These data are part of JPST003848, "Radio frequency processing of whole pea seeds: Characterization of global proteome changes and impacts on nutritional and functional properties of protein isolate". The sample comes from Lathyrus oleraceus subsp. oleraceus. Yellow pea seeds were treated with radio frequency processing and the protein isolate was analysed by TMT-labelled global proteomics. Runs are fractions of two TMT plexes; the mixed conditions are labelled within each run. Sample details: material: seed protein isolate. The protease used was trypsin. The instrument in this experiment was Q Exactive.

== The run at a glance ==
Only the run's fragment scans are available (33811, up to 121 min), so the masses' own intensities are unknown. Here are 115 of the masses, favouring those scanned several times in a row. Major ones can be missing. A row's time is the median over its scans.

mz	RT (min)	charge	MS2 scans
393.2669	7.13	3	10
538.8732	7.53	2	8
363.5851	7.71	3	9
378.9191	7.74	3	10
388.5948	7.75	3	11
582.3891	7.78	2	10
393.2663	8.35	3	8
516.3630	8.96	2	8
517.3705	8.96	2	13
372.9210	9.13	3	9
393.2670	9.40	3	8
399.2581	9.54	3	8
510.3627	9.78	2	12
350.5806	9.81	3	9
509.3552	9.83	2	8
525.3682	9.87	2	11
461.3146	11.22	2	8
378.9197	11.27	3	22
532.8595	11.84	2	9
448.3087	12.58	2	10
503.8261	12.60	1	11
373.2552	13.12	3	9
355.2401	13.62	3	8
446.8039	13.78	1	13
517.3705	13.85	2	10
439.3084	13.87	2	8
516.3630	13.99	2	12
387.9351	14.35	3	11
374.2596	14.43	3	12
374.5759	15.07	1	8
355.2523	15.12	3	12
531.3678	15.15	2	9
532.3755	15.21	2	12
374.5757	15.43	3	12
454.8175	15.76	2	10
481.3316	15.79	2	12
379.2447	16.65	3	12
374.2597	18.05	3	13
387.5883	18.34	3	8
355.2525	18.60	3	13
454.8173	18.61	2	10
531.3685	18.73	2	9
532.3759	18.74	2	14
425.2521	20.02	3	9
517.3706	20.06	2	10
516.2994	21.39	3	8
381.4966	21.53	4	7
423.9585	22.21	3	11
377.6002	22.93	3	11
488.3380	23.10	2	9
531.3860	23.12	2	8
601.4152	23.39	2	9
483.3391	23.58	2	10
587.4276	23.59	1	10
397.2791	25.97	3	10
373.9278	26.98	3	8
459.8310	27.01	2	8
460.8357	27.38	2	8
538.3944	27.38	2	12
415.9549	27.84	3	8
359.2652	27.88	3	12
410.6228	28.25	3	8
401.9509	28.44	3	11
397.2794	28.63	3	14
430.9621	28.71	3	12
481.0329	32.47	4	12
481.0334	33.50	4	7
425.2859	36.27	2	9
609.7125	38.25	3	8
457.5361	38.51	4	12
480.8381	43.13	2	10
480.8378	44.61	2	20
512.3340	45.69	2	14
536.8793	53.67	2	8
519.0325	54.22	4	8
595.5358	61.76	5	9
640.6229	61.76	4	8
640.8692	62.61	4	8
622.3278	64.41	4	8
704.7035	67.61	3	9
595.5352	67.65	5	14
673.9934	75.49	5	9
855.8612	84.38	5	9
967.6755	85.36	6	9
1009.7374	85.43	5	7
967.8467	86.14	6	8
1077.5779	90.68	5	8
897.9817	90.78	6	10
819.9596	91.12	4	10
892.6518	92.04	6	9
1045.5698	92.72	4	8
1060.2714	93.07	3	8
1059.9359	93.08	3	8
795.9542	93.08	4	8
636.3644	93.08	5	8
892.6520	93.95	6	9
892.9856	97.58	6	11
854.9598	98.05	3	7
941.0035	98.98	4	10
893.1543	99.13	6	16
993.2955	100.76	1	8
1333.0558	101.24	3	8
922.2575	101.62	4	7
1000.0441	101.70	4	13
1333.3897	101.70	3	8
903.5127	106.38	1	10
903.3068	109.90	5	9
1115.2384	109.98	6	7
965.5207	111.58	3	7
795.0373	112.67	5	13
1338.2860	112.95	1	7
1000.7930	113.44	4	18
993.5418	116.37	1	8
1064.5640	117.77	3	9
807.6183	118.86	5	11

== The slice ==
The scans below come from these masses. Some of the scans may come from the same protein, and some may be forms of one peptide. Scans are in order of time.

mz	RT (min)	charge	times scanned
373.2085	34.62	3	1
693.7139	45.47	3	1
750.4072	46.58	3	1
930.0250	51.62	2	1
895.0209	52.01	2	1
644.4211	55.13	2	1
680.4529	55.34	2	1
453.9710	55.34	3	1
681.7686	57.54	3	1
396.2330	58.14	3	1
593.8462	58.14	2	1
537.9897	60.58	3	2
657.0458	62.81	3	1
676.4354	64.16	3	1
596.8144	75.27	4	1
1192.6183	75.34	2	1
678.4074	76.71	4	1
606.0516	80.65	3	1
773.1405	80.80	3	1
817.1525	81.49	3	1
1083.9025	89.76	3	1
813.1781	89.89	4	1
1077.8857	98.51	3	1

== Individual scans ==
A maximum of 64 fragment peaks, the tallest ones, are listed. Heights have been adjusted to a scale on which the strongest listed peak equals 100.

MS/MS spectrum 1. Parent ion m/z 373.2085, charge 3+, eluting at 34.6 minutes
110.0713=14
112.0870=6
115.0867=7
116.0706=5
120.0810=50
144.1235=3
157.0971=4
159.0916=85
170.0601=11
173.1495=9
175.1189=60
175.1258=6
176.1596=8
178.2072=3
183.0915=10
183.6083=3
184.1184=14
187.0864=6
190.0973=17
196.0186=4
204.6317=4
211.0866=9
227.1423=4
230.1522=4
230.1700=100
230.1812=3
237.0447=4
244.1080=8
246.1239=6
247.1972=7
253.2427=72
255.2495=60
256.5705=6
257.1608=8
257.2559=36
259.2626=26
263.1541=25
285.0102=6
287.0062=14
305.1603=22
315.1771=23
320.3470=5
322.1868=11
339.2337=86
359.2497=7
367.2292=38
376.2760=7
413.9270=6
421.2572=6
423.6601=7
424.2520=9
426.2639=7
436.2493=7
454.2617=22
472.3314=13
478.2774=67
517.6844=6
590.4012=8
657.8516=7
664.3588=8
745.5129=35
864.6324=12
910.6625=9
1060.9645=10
Interpreted peaks: 110.0713 Imm-H, 112.0870 Imm-R-NH3, 120.0810 Imm-F, 157.0971 int(GV), 159.0916 Imm-W, 175.1189 y1, 184.1184 b1(2+), 230.1700 cleaved tag, 244.1080 int(WG), 305.1603 y2-NH3, 322.1868 y2, 339.2337 a1, 367.2292 b1, 421.2572 y3, 426.2639 a2, 436.2493 b2-H2O, 454.2617 b2, 478.2774 y4, 664.3588 y5
First choice: (+229.16)-HSWGVFR, probability 99%
Protein: N-carbamoylputrescine amidase (KIW84_014776, A0A9D5BNQ5)

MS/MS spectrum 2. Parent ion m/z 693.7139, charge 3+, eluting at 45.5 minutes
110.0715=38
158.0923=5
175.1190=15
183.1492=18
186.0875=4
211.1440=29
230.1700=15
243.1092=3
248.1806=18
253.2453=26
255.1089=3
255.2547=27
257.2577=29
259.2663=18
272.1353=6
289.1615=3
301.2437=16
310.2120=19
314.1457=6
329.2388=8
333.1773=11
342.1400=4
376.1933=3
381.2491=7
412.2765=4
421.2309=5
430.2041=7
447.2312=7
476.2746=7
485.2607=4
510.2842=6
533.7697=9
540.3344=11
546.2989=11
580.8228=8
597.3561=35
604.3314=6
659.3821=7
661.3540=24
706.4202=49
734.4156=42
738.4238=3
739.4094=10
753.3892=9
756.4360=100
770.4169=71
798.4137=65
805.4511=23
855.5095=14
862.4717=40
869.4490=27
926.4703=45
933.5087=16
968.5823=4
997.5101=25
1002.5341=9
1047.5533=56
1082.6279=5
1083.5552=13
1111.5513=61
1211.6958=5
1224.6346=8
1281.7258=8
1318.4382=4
Interpreted peaks: 110.0715 Imm-H, 158.0923 y1-NH3, 175.1190 y1, 183.1492 int(PL-CO), 186.0875 int(QG), 211.1440 int(PL), 230.1700 cleaved tag, 243.1092 int(GAN), 272.1353 y2-NH3, 289.1615 y2, 301.2437 a1, 310.2120 int(LVP), 314.1457 int(AGAN), 329.2388 b1, 376.1933 y3, 381.2491 int(PLVA), 412.2765 b2-CH4SO, 430.2041 y4-NH3, 447.2312 y4, 476.2746 b2, 540.3344 b3-CH4SO, 546.2989 y5, 597.3561 b4-CH4SO, 604.3314 b3, 659.3821 y6, 661.3540 b4, 734.4156 b5-CH4SO, 738.4238 y7-H2O, 739.4094 y7-NH3, 756.4360 y7, 770.4169 a5, 798.4137 b5, 805.4511 b6-CH4SO, 855.5095 y8, 862.4717 b7-CH4SO, 869.4490 b6, 926.4703 b7, 933.5087 b8-CH4SO, 968.5823 y9, 997.5101 b8, 1047.5533 b9-CH4SO, 1082.6279 y10, 1083.5552 a9, 1111.5513 b9, 1224.6346 b10, 1281.7258 y13
First choice: (+229.16)-VM(+15.99)QGHAGANLVPLVASNR, probability 99%
Protein: N-carbamoylputrescine amidase (KIW84_014776, A0A9D5BNQ5)

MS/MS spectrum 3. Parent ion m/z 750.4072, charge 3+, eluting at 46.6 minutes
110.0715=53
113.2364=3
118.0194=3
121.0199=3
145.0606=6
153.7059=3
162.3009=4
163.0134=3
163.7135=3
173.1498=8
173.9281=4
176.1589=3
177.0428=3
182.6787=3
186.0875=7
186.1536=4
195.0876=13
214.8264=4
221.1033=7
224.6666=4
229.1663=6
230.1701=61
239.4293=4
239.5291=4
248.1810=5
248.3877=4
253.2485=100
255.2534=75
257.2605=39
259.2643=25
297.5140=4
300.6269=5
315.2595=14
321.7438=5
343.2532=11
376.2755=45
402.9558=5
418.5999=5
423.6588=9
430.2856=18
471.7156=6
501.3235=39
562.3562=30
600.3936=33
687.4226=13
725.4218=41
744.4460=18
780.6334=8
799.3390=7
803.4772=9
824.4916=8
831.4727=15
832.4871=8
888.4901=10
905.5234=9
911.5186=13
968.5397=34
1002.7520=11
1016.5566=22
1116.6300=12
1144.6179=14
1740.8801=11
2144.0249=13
Interpreted peaks: 110.0715 Imm-H, 145.0606 int(SG), 186.0875 int(GQ), 195.0876 int(HG), 230.1701 cleaved tag, 315.2595 a1, 343.2532 b1, 376.2755 y1, 430.2856 b2, 501.3235 b3, 562.3562 y2, 600.3936 b4, 687.4226 b5, 725.4218 y3, 744.4460 b6, 803.4772 a7, 824.4916 y4, 831.4727 b7, 888.4901 b8, 911.5186 y5, 968.5397 y6, 1016.5566 b9, 1144.6179 b10
First choice: (+229.16)-ISAVSGSGQQHGSVYWK(+229.16), probability 99%
Protein: Xylulose kinase (KIW84_050626, A0A9D5ACC0)

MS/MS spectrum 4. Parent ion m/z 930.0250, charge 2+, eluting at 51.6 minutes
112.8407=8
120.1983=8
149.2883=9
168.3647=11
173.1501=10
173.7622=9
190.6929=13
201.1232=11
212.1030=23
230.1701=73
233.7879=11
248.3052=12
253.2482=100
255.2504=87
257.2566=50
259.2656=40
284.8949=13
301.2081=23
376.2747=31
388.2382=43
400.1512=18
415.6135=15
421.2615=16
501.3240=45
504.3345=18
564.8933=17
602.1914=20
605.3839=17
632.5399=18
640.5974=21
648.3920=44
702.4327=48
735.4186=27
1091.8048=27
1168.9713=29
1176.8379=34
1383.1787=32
Interpreted peaks: 230.1701 cleaved tag, 301.2081 b1, 376.2747 y1, 388.2382 b2, 501.3240 b3, 504.3345 y2, 605.3839 y3, 648.3920 b4, 702.4327 y4, 735.4186 b5
First choice: (+229.16)-ASIFSPNPNPTQK(+229.16), probability 99%
Protein: TMEM205-like domain-containing protein (KIW84_074683, A0A9D4ZYX6)

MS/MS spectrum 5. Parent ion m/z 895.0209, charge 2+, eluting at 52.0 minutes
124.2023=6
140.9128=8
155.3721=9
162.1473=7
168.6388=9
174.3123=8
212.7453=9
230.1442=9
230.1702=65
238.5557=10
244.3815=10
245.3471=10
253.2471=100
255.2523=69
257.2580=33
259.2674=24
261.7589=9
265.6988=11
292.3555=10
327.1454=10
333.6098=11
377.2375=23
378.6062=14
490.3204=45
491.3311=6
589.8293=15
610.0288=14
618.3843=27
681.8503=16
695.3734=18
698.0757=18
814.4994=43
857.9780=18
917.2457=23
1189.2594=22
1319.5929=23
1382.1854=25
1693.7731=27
Interpreted peaks: 230.1702 cleaved tag, 377.2375 b1, 490.3204 b2, 618.3843 b3, 814.4994 y6
First choice: (+229.16)-FLQQTQPLNGGK(+229.16), probability 90%
Protein: Xylulose kinase (KIW84_050626, A0A9D5ACC0)

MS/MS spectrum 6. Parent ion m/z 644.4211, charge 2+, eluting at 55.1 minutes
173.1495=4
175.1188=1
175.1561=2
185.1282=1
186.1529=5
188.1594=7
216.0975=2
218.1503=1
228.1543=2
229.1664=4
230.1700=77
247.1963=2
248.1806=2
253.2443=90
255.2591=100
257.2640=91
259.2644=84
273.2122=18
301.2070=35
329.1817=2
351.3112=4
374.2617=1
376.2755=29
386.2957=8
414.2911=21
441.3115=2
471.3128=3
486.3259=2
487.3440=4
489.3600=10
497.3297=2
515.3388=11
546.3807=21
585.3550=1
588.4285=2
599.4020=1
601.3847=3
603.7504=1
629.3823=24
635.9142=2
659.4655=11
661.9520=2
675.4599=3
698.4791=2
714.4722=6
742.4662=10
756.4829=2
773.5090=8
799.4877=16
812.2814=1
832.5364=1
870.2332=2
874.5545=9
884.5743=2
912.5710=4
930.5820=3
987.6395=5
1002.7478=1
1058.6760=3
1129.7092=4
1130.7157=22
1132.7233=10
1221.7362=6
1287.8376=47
Interpreted peaks: 230.1700 cleaved tag, 273.2122 a1, 301.2070 b1, 329.1817 int(LTN), 376.2755 y1, 386.2957 a2, 414.2911 b2, 487.3440 a3, 489.3600 y2, 497.3297 b3-H2O, 515.3388 b3, 546.3807 y3, 601.3847 a4, 629.3823 b4, 635.9142 p-NH3(2+), 659.4655 y4, 714.4722 a5, 742.4662 b5, 756.4829 y5-NH3, 773.5090 y5, 799.4877 b6, 874.5545 y6, 884.5743 a7, 912.5710 b7, 987.6395 y7, 1287.8376 p
First choice: (+229.16)-ALTNLGLK(+229.16), probability 99%
Protein: 60S ribosomal protein L12 (KIW84_011434, A0A9D5BEX2)

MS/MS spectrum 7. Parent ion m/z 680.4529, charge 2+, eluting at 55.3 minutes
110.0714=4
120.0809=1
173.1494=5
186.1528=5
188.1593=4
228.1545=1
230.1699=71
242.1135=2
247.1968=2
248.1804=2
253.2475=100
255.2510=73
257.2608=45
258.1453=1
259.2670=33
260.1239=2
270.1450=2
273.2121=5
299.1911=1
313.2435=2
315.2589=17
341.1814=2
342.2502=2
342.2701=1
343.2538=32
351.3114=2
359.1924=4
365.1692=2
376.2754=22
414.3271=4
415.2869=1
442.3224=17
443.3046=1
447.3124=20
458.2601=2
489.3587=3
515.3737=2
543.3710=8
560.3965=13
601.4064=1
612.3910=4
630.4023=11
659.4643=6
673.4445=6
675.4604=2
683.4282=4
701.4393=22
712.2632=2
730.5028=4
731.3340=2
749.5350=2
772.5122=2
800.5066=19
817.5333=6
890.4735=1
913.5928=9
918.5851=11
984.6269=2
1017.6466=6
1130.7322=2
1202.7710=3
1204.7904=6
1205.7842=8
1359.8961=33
Interpreted peaks: 230.1699 cleaved tag, 242.1135 int(TSA-H2O), 258.1453 int(SAV), 260.1239 int(TSA), 315.2589 a1, 343.2538 b1, 359.1924 int(VTSA), 376.2754 y1, 414.3271 a2, 442.3224 b2, 447.3124 y2, 515.3737 a3, 543.3710 b3, 560.3965 y3, 612.3910 b4-H2O, 630.4023 b4, 659.4643 y4, 673.4445 a5, 683.4282 b5-H2O, 701.4393 b5, 730.5028 y5, 772.5122 a6, 800.5066 b6, 817.5333 y6, 913.5928 b7, 918.5851 y7, 984.6269 b8, 1017.6466 y8, 1359.8961 p
First choice: (+229.16)-LVTSAVIAK(+229.16), probability 99%
Protein: Alpha-dioxygenase PIOX (alphaDOX1, Q5GQ66)

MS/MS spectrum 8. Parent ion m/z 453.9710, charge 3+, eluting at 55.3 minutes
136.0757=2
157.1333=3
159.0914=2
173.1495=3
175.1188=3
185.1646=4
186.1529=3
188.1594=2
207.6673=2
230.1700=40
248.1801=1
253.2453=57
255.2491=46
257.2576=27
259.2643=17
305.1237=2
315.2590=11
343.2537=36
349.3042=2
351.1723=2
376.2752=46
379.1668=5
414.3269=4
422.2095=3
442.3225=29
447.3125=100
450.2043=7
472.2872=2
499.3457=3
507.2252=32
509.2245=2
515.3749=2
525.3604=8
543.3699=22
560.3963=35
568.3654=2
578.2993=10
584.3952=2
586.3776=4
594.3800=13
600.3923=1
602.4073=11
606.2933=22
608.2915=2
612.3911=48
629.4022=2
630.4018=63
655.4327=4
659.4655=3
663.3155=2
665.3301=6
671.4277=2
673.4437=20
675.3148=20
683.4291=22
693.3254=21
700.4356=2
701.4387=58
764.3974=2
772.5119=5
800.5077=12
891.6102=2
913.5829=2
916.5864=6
Same neutral mass as scan 7, at another charge and at about the same time. Recurring here: that scan's b4, b5, b6, b7, y1, y2, y3 and y4.
Interpreted peaks: 230.1700 cleaved tag, 315.2590 a1, 343.2537 b1, 376.2752 y1, 414.3269 a2, 442.3225 b2, 447.3125 y2, 515.3749 a3, 525.3604 b3-H2O, 543.3699 b3, 560.3963 y3, 602.4073 a4, 612.3911 b4-H2O, 630.4018 b4, 659.4655 y4, 673.4437 a5, 683.4291 b5-H2O, 701.4387 b5, 772.5119 a6, 800.5077 b6, 913.5829 b7
First choice: (+229.16)-LVTSAVIAK(+229.16), probability 99%
Protein: Alpha-dioxygenase PIOX (alphaDOX1, Q5GQ66)

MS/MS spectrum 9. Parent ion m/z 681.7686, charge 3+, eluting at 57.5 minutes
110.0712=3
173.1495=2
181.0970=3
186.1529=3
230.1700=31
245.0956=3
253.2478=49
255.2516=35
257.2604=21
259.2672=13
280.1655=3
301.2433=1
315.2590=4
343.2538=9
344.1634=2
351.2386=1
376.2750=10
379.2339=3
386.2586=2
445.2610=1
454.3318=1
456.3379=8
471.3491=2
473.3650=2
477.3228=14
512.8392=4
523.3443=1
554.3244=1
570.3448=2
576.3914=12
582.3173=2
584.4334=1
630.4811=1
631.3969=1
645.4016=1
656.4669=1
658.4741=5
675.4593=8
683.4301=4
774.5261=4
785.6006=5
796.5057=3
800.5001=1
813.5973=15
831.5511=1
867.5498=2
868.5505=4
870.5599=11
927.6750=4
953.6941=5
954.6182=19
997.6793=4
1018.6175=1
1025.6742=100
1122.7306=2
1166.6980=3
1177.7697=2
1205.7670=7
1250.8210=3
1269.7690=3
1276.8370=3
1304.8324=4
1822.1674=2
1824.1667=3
Interpreted peaks: 230.1700 cleaved tag, 245.0956 int(PM(+15.99)), 315.2590 a1, 343.2538 b1, 344.1634 int(PM(+15.99)V), 376.2750 y1, 456.3379 b2, 471.3491 int(LK(+229.16)), 477.3228 y2, 570.3448 int(K(+229.16)PD), 576.3914 y3, 675.4593 y4, 683.4301 int(LK(+229.16)PD), 774.5261 y5, 785.6006 a3, 813.5973 b3, 954.6182 y7-CH4SO, 997.6793 a5, 1018.6175 y7, 1025.6742 b5, 1122.7306 b6, 1166.6980 y9-CH4SO, 1205.7670 b7-CH4SO, 1269.7690 b7, 1304.8324 b8-CH4SO
First choice: (+229.16)-LLK(+229.16)PDPM(+15.99)VVVTK(+229.16), probability 99%
Protein: Alpha-dioxygenase PIOX (alphaDOX1, Q5GQ66)

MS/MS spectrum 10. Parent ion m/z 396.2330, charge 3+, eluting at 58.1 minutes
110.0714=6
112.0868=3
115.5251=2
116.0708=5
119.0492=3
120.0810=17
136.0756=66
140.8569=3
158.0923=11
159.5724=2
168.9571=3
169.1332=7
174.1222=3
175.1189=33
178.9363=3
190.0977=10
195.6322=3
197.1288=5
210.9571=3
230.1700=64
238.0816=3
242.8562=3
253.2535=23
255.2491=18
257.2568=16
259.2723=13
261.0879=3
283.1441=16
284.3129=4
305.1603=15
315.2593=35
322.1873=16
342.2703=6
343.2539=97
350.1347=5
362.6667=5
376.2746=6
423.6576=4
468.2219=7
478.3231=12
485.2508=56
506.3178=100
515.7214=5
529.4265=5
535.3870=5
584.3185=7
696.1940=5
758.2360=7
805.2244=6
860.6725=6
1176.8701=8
Interpreted peaks: 112.0868 Imm-R-NH3, 120.0810 Imm-F, 136.0756 Imm-Y, 158.0923 y1-NH3, 169.1332 int(PV-CO), 175.1189 y1, 197.1288 int(PV), 230.1700 cleaved tag, 305.1603 y2-NH3, 315.2593 a1, 322.1873 y2, 343.2539 b1, 468.2219 y3-NH3, 478.3231 a2, 485.2508 y3, 506.3178 b2, 584.3185 y4
First choice: (+229.16)-IYPVYFR, probability 99%
Protein: TMEM205-like domain-containing protein (KIW84_074683, A0A9D4ZYX6)

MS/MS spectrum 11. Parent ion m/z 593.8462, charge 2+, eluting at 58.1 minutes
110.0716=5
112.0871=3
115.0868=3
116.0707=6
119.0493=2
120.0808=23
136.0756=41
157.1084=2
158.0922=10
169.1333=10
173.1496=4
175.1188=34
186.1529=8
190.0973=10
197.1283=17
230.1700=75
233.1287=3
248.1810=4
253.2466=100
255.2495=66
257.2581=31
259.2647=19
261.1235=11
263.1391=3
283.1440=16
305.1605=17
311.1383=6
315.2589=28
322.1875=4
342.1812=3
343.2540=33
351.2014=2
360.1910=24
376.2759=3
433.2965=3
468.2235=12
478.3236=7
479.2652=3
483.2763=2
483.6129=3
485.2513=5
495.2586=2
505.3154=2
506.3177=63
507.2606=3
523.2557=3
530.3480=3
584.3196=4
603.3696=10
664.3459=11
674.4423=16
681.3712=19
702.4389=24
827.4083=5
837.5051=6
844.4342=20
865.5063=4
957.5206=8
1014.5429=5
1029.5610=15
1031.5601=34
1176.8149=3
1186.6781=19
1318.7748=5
The same neutral mass as scan 10, in a different charge state and at about the same time. The peaks in common include that scan's b1, b2, y1, y2, y3 and y4.
Interpreted peaks: 112.0871 Imm-R-NH3, 120.0808 Imm-F, 136.0756 Imm-Y, 157.1084 y1-H2O, 158.0922 y1-NH3, 175.1188 y1, 230.1700 cleaved tag, 305.1605 y2-NH3, 315.2589 a1, 322.1875 y2, 343.2540 b1, 360.1910 int(YPV), 468.2235 y3-NH3, 478.3236 a2, 485.2513 y3, 506.3177 b2, 507.2606 int(PVYF), 523.2557 int(YPVY), 584.3196 y4, 603.3696 b3, 664.3459 y5-NH3, 674.4423 a4, 681.3712 y5, 702.4389 b4, 827.4083 y6-NH3, 837.5051 a5, 844.4342 y6, 865.5063 b5, 1186.6781 p
First choice: (+229.16)-IYPVYFR, probability 99%
Protein: TMEM205-like domain-containing protein (KIW84_074683, A0A9D4ZYX6)

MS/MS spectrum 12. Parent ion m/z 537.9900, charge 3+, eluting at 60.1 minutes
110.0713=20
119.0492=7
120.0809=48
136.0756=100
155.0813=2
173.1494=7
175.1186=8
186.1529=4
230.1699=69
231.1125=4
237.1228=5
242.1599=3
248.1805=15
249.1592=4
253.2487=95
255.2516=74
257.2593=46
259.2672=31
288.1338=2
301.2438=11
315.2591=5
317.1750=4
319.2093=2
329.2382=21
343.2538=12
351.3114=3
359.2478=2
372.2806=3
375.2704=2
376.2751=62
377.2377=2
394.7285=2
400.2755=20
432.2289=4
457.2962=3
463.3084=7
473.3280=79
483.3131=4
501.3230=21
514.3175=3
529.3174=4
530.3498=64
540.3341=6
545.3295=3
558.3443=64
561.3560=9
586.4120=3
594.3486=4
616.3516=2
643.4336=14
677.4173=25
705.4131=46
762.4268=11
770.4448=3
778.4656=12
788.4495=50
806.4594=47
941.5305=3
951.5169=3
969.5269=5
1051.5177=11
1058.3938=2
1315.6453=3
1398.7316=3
Interpreted peaks: 120.0809 Imm-F, 136.0756 Imm-Y, 155.0813 int(GP), 230.1699 cleaved tag, 301.2438 a1, 329.2382 b1, 359.2478 y1-NH3, 372.2806 a2, 376.2751 y1, 400.2755 b2, 473.3280 y2, 483.3131 b3-H2O, 501.3230 b3, 530.3498 y3, 540.3341 b4-H2O, 558.3443 b4, 643.4336 y4, 677.4173 a5, 705.4131 b5, 778.4656 a6, 788.4495 b6-H2O, 806.4594 b6, 941.5305 a7, 951.5169 b7-H2O, 969.5269 b7
First choice: (+229.16)-VATGFTYLGPK(+229.16), probability 99%
Protein: ATP phosphoribosyltransferase (KIW84_015875, A0A9D5H1A3)

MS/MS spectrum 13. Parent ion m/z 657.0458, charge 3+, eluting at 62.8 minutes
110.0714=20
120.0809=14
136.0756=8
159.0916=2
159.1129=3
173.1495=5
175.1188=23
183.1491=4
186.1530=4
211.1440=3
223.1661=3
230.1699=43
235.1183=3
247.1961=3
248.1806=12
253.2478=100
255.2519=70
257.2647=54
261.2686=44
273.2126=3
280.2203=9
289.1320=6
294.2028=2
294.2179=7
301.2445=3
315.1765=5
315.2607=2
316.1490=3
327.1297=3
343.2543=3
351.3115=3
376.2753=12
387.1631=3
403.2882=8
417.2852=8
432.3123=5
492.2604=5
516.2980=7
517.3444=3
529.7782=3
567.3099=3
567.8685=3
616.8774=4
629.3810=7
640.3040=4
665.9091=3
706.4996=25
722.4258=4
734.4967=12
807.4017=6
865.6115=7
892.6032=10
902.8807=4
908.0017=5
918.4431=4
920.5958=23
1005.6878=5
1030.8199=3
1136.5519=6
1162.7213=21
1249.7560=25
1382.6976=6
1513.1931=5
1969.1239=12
Interpreted peaks: 120.0809 Imm-F, 175.1188 y1, 230.1699 cleaved tag, 289.1320 y2-NH3, 294.2179 b1(2+), 316.1490 int(ESV), 417.2852 b3(2+), 492.2604 y4, 517.3444 b5(2+), 665.9091 b8-H2O(2+), 706.4996 a2, 734.4967 b2, 807.4017 y7, 892.6032 a4, 918.4431 y8-H2O, 920.5958 b4, 1136.5519 y10, 1162.7213 b6, 1249.7560 b7, 1382.6976 y12, 1969.1239 p
First choice: (+229.16)-K(+229.16)FVSLESVESVMR, probability 99%
Protein: TMEM205-like domain-containing protein (KIW84_074683, A0A9D4ZYX6)

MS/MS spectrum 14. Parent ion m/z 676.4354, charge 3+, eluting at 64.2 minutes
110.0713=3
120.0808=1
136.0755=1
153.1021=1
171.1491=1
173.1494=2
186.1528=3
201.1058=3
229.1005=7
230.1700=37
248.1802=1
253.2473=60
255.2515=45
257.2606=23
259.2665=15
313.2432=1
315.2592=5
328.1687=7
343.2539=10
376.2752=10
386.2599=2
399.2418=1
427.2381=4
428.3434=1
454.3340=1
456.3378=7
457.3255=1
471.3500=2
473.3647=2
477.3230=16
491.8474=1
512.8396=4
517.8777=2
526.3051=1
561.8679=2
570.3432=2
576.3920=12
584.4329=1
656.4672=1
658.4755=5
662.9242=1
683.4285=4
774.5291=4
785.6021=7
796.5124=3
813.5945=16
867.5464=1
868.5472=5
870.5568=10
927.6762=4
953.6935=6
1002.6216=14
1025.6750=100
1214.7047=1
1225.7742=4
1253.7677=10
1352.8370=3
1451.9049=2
Compared with scan 9, the neutral mass is about 16.00 Da lighter. Recurring here: scan 9's b1, b2, b3, b5, y1, y2, y3 and y5. Shifted by that mass: that scan's b7 to 1253.7677, y7 to 1002.6216.
Interpreted peaks: 201.1058 int(PM-CO), 229.1005 int(PM), 230.1700 cleaved tag, 315.2592 a1, 328.1687 int(PMV), 343.2539 b1, 376.2752 y1, 427.2381 int(PMVV), 428.3434 a2, 456.3378 b2, 471.3500 int(LK(+229.16)), 477.3230 y2, 526.3051 int(PMVVV), 561.8679 b6(2+), 570.3432 int(K(+229.16)PD), 576.3920 y3, 683.4285 int(LK(+229.16)PD), 774.5291 y5, 785.6021 a3, 813.5945 b3, 1002.6216 y7, 1025.6750 b5, 1214.7047 y9, 1225.7742 a7, 1253.7677 b7, 1352.8370 b8, 1451.9049 b9
First choice: (+229.16)-LLK(+229.16)PDPMVVVTK(+229.16), probability 99%
Protein: Alpha-dioxygenase PIOX (alphaDOX1, Q5GQ66)

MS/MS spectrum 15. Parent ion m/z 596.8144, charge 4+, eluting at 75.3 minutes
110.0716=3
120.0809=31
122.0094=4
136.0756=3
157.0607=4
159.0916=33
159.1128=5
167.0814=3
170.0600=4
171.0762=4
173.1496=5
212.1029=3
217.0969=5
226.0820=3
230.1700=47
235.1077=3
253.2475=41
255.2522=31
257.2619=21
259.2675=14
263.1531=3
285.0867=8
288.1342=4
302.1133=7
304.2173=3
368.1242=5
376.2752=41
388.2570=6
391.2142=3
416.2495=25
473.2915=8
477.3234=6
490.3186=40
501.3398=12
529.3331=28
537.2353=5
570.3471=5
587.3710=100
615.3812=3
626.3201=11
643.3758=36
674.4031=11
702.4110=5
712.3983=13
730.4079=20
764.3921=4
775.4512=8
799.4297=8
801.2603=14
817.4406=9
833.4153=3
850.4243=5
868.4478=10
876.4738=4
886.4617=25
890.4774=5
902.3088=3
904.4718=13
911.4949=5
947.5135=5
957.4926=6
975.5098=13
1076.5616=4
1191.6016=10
Interpreted peaks: 120.0809 Imm-F, 159.0916 Imm-W, 212.1029 int(PN), 217.0969 int(FS-H2O), 230.1700 cleaved tag, 235.1077 int(FS), 302.1133 int(WD), 376.2752 y1, 388.2570 a1, 416.2495 b1, 473.2915 y2-NH3, 490.3186 y2, 501.3398 a2, 529.3331 b2, 570.3471 y3-NH3, 587.3710 y3, 615.3812 a3, 643.3758 b3, 674.4031 y4, 702.4110 a4, 712.3983 b4-H2O, 730.4079 b4, 775.4512 y5, 799.4297 b5-H2O, 817.4406 b5, 876.4738 a6, 886.4617 b6-H2O, 890.4774 y6, 904.4718 b6, 947.5135 a7, 957.4926 b7-H2O, 975.5098 b7, 1076.5616 y7, 1191.6016 b9-H2O
First choice: (+229.16)-WLNSSSAFSVWDTSPNK(+229.16), probability 99%
Protein: Alpha-dioxygenase PIOX (alphaDOX1, Q5GQ66)

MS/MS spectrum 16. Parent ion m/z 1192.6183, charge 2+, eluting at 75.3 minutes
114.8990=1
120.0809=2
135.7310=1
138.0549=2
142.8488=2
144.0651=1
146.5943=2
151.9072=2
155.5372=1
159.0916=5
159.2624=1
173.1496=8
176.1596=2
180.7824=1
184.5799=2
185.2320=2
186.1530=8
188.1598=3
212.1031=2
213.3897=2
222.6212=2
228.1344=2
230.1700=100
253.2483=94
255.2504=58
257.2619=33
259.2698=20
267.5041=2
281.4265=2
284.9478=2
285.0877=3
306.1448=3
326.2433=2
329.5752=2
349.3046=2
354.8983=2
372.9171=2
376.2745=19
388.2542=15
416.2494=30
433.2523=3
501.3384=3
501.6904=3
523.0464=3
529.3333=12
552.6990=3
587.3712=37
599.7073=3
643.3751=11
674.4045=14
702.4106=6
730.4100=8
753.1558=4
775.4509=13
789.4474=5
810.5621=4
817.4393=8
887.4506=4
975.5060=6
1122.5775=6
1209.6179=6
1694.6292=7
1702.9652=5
Same neutral mass as scan 15, at another charge and at about the same time. Shared peaks include that scan's b3, b4, b5, b7, y1, y3, y4 and y5.
Interpreted peaks: 120.0809 Imm-F, 159.0916 Imm-W, 230.1700 cleaved tag, 306.1448 int(SAF), 376.2745 y1, 388.2542 a1, 416.2494 b1, 501.3384 a2, 529.3333 b2, 587.3712 y3, 643.3751 b3, 674.4045 y4, 702.4106 a4, 730.4100 b4, 775.4509 y5, 789.4474 a5, 817.4393 b5, 887.4506 b6-NH3, 975.5060 b7, 1122.5775 b8, 1209.6179 b9
First choice: (+229.16)-WLNSSSAFSVWDTSPNK(+229.16), probability 99%
Protein: Alpha-dioxygenase PIOX (alphaDOX1, Q5GQ66)

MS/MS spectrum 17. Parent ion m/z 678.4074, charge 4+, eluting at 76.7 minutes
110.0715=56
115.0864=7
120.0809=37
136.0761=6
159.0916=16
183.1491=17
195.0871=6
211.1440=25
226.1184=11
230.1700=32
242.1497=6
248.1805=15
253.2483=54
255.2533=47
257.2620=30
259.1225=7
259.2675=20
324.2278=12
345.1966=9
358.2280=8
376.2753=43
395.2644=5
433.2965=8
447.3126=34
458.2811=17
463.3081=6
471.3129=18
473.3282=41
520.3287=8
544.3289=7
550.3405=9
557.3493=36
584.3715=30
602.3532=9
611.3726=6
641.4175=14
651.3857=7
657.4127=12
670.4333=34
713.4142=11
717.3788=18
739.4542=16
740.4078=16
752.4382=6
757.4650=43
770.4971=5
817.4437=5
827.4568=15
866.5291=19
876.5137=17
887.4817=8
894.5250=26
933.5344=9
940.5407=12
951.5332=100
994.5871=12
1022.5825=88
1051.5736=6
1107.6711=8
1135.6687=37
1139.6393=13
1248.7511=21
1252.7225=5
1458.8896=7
Interpreted peaks: 110.0715 Imm-H, 183.1491 int(LP-CO), 195.0871 int(HG), 211.1440 int(LP), 230.1700 cleaved tag, 242.1497 int(QL), 324.2278 int(LLP), 345.1966 b1, 376.2753 y1, 395.2644 int(ALLP), 447.3126 y2, 458.2811 b2, 557.3493 b3, 584.3715 y3, 670.4333 b4, 713.4142 y4, 739.4542 b5-H2O, 757.4650 b5, 827.4568 y5, 866.5291 a6, 876.5137 b6-H2O, 894.5250 b6, 933.5344 b7-H2O, 940.5407 y6, 994.5871 a8, 1022.5825 b8, 1051.5736 y7-NH3, 1107.6711 a9, 1135.6687 b9, 1139.6393 y8, 1248.7511 b10, 1252.7225 y9, 1458.8896 b12
First choice: (+229.16)-DLVLSHGALLPLLAQLNEHAK(+229.16), probability 99%
Protein: Importin subunit alpha (KIW84_030624, A0A9D5AWG7)

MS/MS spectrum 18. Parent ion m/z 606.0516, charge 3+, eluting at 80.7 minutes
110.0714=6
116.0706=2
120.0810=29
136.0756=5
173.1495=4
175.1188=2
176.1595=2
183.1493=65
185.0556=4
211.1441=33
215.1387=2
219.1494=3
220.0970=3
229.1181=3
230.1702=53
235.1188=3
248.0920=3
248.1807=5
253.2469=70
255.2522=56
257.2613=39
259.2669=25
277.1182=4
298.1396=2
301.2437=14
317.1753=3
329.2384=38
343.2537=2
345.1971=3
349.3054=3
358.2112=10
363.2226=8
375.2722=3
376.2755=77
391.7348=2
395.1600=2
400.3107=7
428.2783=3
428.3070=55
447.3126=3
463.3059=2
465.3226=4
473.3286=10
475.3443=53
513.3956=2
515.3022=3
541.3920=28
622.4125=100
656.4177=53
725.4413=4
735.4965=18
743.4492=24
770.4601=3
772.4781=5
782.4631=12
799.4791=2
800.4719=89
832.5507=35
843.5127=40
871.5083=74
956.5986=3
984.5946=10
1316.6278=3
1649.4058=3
Interpreted peaks: 120.0810 Imm-F, 183.1493 int(IP-CO), 211.1441 int(IP), 229.1181 int(ID), 230.1702 cleaved tag, 301.2437 a1, 329.2384 b1, 358.2112 int(PIF), 376.2755 y1, 400.3107 a2, 428.3070 b2, 475.3443 y2, 513.3956 a3, 541.3920 b3, 622.4125 y3, 656.4177 b4, 725.4413 b5-H2O, 735.4965 y4, 743.4492 b5, 772.4781 a6, 782.4631 b6-H2O, 800.4719 b6, 832.5507 y5, 843.5127 a7, 871.5083 b7, 956.5986 a8, 984.5946 b8
First choice: (+229.16)-VVIDSGAIPIFVK(+229.16), probability 99%
Protein: Importin subunit alpha (KIW84_030624, A0A9D5AWG7)

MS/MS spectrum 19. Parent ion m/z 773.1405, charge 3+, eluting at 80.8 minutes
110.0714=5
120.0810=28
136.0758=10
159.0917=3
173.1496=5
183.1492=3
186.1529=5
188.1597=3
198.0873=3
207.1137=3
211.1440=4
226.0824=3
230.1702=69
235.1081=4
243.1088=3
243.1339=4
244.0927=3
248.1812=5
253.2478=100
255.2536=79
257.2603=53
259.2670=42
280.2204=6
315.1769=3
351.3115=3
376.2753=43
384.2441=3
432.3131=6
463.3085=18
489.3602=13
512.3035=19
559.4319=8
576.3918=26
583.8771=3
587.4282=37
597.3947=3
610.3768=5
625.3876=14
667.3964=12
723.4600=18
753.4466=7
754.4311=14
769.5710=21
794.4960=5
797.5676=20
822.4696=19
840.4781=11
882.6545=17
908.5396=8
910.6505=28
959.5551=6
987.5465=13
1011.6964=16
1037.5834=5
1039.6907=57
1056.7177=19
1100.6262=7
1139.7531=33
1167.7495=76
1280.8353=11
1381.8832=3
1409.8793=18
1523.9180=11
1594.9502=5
Interpreted peaks: 120.0810 Imm-F, 183.1492 int(PL-CO), 207.1137 int(FS-CO), 211.1440 int(PL), 226.0824 int(EN-H2O), 230.1702 cleaved tag, 235.1081 int(FS), 243.1339 int(LE), 244.0927 int(EN), 376.2753 y1, 489.3602 y2, 559.4319 a1, 576.3918 y3, 587.4282 b1, 723.4600 y4, 769.5710 a3, 794.4960 y5, 797.5676 b3, 882.6545 a4, 908.5396 y6, 910.6505 b4, 1011.6964 a5, 1037.5834 y7, 1039.6907 b5, 1139.7531 a6, 1167.7495 b6, 1280.8353 b7, 1381.8832 a8, 1409.8793 b8, 1523.9180 b9, 1594.9502 b10
First choice: (+229.16)-K(+229.16)PLLEQLENAFSIK(+229.16), probability 99%
Protein: Xylulose kinase (KIW84_050626, A0A9D5ACC0)

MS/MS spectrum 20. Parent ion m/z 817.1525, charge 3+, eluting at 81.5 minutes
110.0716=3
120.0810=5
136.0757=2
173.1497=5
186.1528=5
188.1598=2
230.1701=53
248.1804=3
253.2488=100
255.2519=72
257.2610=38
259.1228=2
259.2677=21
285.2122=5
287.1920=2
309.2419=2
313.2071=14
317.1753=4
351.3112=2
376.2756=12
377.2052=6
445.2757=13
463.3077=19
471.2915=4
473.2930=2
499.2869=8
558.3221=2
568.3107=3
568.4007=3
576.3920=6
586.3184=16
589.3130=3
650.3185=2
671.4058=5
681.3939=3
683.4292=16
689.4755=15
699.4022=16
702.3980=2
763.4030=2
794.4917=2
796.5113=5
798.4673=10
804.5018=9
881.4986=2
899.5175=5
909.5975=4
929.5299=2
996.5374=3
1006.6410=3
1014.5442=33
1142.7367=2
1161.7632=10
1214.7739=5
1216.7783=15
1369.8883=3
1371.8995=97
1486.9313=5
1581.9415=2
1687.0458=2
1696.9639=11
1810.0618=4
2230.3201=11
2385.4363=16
Interpreted peaks: 230.1701 cleaved tag, 376.2756 y1, 377.2052 b1, 463.3077 y2, 499.2869 b2-CH4SO, 568.4007 int(PIK(+229.16)), 576.3920 y3, 586.3184 b3-CH4SO, 650.3185 b3, 683.4292 int(DPIK(+229.16)), 689.4755 y4, 699.4022 b4-CH4SO, 763.4030 b4, 794.4917 y10(2+), 796.5113 int(PIK(+229.16)DL), 798.4673 b5-CH4SO, 804.5018 y5, 899.5175 b6-CH4SO, 909.5975 int(PIK(+229.16)DLI), 1014.5442 b7-CH4SO, 1161.7632 y6, 1371.8995 y8, 1486.9313 y9, 1581.9415 b10-CH4SO, 1687.0458 y11, 1696.9639 b11-CH4SO, 1810.0618 b12-CH4SO
First choice: (+229.16)-M(+15.99)WSIVTDPIK(+229.16)DLISK(+229.16), probability 99%
Protein: Alpha-dioxygenase PIOX (alphaDOX1, Q5GQ66)

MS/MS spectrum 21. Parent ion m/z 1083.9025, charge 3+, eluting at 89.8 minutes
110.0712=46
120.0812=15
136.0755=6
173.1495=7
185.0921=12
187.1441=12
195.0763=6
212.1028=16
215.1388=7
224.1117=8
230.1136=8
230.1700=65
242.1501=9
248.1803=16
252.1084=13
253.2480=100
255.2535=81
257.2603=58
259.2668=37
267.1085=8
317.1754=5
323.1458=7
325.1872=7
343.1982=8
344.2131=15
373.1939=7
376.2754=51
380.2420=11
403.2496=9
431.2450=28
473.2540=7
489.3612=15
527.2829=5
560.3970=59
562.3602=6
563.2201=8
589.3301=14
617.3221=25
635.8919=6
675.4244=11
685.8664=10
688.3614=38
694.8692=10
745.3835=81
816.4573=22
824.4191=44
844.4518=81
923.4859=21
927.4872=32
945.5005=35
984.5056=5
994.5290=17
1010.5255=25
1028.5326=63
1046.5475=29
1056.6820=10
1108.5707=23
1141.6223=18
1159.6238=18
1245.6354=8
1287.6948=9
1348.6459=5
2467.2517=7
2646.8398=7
Interpreted peaks: 110.0712 Imm-H, 120.0812 Imm-F, 187.1441 int(TL-CO), 212.1028 int(QT-H2O), 215.1388 int(TL), 230.1136 int(QT), 230.1700 cleaved tag, 242.1501 int(LQ), 252.1084 int(HN), 267.1085 int(EH), 323.1458 int(HNA), 325.1872 int(TLQ-H2O), 343.1982 int(TLQ), 344.2131 b1, 376.2754 y1, 403.2496 a2, 431.2450 b2, 489.3612 y2, 560.3970 y3, 589.3301 a3, 617.3221 b3, 675.4244 y4, 688.3614 b4, 745.3835 b5, 816.4573 a6, 824.4191 y5, 844.4518 b6, 923.4859 y6, 927.4872 b7-H2O, 945.5005 b7, 994.5290 y7, 1028.5326 b8-H2O, 1046.5475 b8, 1108.5707 y8, 1141.6223 b9-H2O, 1159.6238 b9, 1245.6354 y9, 1287.6948 b10
First choice: [+229.1629]-NSWAGVTTLQTLFVQEHNAVC[+45.9877]DALK[+229.1629], probability 90%
Protein: Alpha-dioxygenase PIOX (alphaDOX1, Q5GQ66)

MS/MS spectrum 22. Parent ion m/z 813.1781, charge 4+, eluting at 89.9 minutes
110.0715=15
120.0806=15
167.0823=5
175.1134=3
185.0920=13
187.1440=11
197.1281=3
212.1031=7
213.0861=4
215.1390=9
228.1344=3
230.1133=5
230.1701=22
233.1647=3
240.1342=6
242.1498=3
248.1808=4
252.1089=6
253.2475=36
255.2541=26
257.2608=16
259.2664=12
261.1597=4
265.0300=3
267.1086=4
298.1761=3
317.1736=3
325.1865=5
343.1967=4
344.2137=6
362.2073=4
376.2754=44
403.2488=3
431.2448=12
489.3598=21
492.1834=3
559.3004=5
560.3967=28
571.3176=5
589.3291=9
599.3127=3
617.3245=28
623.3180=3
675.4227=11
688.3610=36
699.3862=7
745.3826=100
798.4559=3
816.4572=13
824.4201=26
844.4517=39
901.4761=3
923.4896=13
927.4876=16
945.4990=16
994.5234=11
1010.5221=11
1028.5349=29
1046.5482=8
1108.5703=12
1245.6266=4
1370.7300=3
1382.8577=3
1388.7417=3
Same neutral mass as scan 21, in a different charge state and at about the same time. Recurring here: scan 21's y2, y3, y4, y5, y6, y7, y8 and y9.
Interpreted peaks: 110.0715 Imm-H, 120.0806 Imm-F, 187.1440 int(TL-CO), 197.1281 int(TL-H2O), 212.1031 int(QT-H2O), 215.1390 int(TL), 228.1344 int(VQ), 230.1133 int(QT), 230.1701 cleaved tag, 233.1647 int(LF-CO), 242.1498 int(LQ), 252.1089 int(HN), 261.1597 int(LF), 265.0300 int(C[+45.9877]D), 267.1086 int(EH), 325.1865 int(TLQ-H2O), 343.1967 int(TLQ), 344.2137 b1, 362.2073 int(TLF), 376.2754 y1, 403.2488 a2, 431.2448 b2, 489.3598 y2, 560.3967 y3, 589.3291 a3, 599.3127 b3-H2O, 617.3245 b3, 623.3180 y9(2+), 675.4227 y4, 688.3610 b4, 745.3826 b5, 816.4572 a6, 824.4201 y5, 844.4517 b6, 923.4896 y6, 927.4876 b7-H2O, 945.4990 b7, 994.5234 y7, 1028.5349 b8-H2O, 1046.5482 b8, 1108.5703 y8, 1245.6266 y9, 1370.7300 b11-H2O, 1388.7417 b11
First choice: [+229.1629]-NSWAGVTTLQTLFVQEHNAVC[+45.9877]DALK[+229.1629], probability 90%
Protein: Alpha-dioxygenase PIOX (alphaDOX1, Q5GQ66)

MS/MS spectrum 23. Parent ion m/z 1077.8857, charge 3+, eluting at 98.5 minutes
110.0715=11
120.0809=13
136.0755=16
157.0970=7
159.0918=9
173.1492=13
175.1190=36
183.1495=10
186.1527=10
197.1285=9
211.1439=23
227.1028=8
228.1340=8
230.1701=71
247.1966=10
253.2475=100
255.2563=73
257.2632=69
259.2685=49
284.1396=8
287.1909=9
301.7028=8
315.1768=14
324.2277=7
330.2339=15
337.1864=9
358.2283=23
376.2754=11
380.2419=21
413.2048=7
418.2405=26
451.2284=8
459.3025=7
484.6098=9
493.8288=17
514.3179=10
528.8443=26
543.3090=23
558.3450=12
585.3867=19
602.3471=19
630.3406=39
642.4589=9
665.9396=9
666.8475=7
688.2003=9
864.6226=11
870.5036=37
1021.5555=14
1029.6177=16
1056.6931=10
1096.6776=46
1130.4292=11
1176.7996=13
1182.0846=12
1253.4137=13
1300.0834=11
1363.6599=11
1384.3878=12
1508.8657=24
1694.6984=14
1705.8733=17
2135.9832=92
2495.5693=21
Interpreted peaks: 136.0755 Imm-Y, 159.0918 Imm-W, 175.1190 y1, 230.1701 cleaved tag, 324.2277 int(LIP), 330.2339 a1, 358.2283 b1, 413.2048 int(PVTD), 418.2405 y4, 543.3090 b3, 602.3471 a4, 630.3406 b4, 870.5036 y8, 1096.6776 y10, 1508.8657 y14, 2135.9832 b16
First choice: [+229.1629]-QGQSPWYDNLC[+45.9877]RPVTDLIPLIESGVR, probability 90%
Protein: Transaldolase (KIW84_036279, A0A9D5B6T3)

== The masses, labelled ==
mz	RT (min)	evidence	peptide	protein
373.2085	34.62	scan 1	(+229.16)-HSWGVFR	N-carbamoylputrescine amidase (A0A9D5BNQ5)
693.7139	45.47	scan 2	(+229.16)-VM(+15.99)QGHAGANLVPLVASNR	N-carbamoylputrescine amidase (A0A9D5BNQ5)
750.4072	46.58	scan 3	(+229.16)-ISAVSGSGQQHGSVYWK(+229.16)	Xylulose kinase (A0A9D5ACC0)
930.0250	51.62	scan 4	(+229.16)-ASIFSPNPNPTQK(+229.16)	TMEM205-like domain-containing protein (A0A9D4ZYX6)
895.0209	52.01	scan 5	(+229.16)-FLQQTQPLNGGK(+229.16)	Xylulose kinase (A0A9D5ACC0)
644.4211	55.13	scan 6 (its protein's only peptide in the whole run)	(+229.16)-ALTNLGLK(+229.16)	60S ribosomal protein L12 (A0A9D5BEX2) (rests on one peptide)
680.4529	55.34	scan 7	(+229.16)-LVTSAVIAK(+229.16)	alphaDOX1
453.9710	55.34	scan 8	(+229.16)-LVTSAVIAK(+229.16)	alphaDOX1
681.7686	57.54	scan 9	(+229.16)-LLK(+229.16)PDPM(+15.99)VVVTK(+229.16)	alphaDOX1
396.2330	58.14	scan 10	(+229.16)-IYPVYFR	TMEM205-like domain-containing protein (A0A9D4ZYX6)
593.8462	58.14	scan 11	(+229.16)-IYPVYFR	TMEM205-like domain-containing protein (A0A9D4ZYX6)
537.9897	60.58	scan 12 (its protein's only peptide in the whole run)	(+229.16)-VATGFTYLGPK(+229.16)	ATP phosphoribosyltransferase (A0A9D5H1A3) (rests on one peptide)
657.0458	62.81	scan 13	(+229.16)-K(+229.16)FVSLESVESVMR	TMEM205-like domain-containing protein (A0A9D4ZYX6)
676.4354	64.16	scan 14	(+229.16)-LLK(+229.16)PDPMVVVTK(+229.16)	alphaDOX1
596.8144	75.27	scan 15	(+229.16)-WLNSSSAFSVWDTSPNK(+229.16)	alphaDOX1
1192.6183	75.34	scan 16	(+229.16)-WLNSSSAFSVWDTSPNK(+229.16)	alphaDOX1
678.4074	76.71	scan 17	(+229.16)-DLVLSHGALLPLLAQLNEHAK(+229.16)	Importin subunit alpha (A0A9D5AWG7)
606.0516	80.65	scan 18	(+229.16)-VVIDSGAIPIFVK(+229.16)	Importin subunit alpha (A0A9D5AWG7)
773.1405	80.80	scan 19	(+229.16)-K(+229.16)PLLEQLENAFSIK(+229.16)	Xylulose kinase (A0A9D5ACC0)
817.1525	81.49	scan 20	(+229.16)-M(+15.99)WSIVTDPIK(+229.16)DLISK(+229.16)	alphaDOX1
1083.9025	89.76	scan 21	[+229.1629]-NSWAGVTTLQTLFVQEHNAVC[+45.9877]DALK[+229.1629]	alphaDOX1
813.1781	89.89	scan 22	[+229.1629]-NSWAGVTTLQTLFVQEHNAVC[+45.9877]DALK[+229.1629]	alphaDOX1
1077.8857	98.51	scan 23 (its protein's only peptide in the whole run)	[+229.1629]-QGQSPWYDNLC[+45.9877]RPVTDLIPLIESGVR	Transaldolase (A0A9D5B6T3) (rests on one peptide)

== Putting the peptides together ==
- Scans 1 and 2: 2 peptides of N-carbamoylputrescine amidase (KIW84_014776, A0A9D5BNQ5). These scans cover residues 201-218 and 274-280 of its 299 residues.
- Scans 3, 5 and 19: 3 peptides of Xylulose kinase (KIW84_050626, A0A9D5ACC0). These scans cover residues 92-108, 122-135 and 365-376 of its 557 residues.
- Scans 4, 10, 11 and 13: 3 peptides of TMEM205-like domain-containing protein (KIW84_074683, A0A9D4ZYX6). These scans cover residues 105-117, 319-331 and 372-378 of its 539 residues.
- Scans 7, 8, 9, 14, 15, 16, 20, 21 and 22: 5 peptides of Alpha-dioxygenase PIOX (alphaDOX1, Q5GQ66). These scans cover residues 1-15, 130-141, 271-295, 312-320 and 615-631 of its 643 residues.
- Scans 17 and 18: 2 peptides of Importin subunit alpha (KIW84_030624, A0A9D5AWG7). These scans cover residues 155-167 and 196-216 of its 528 residues.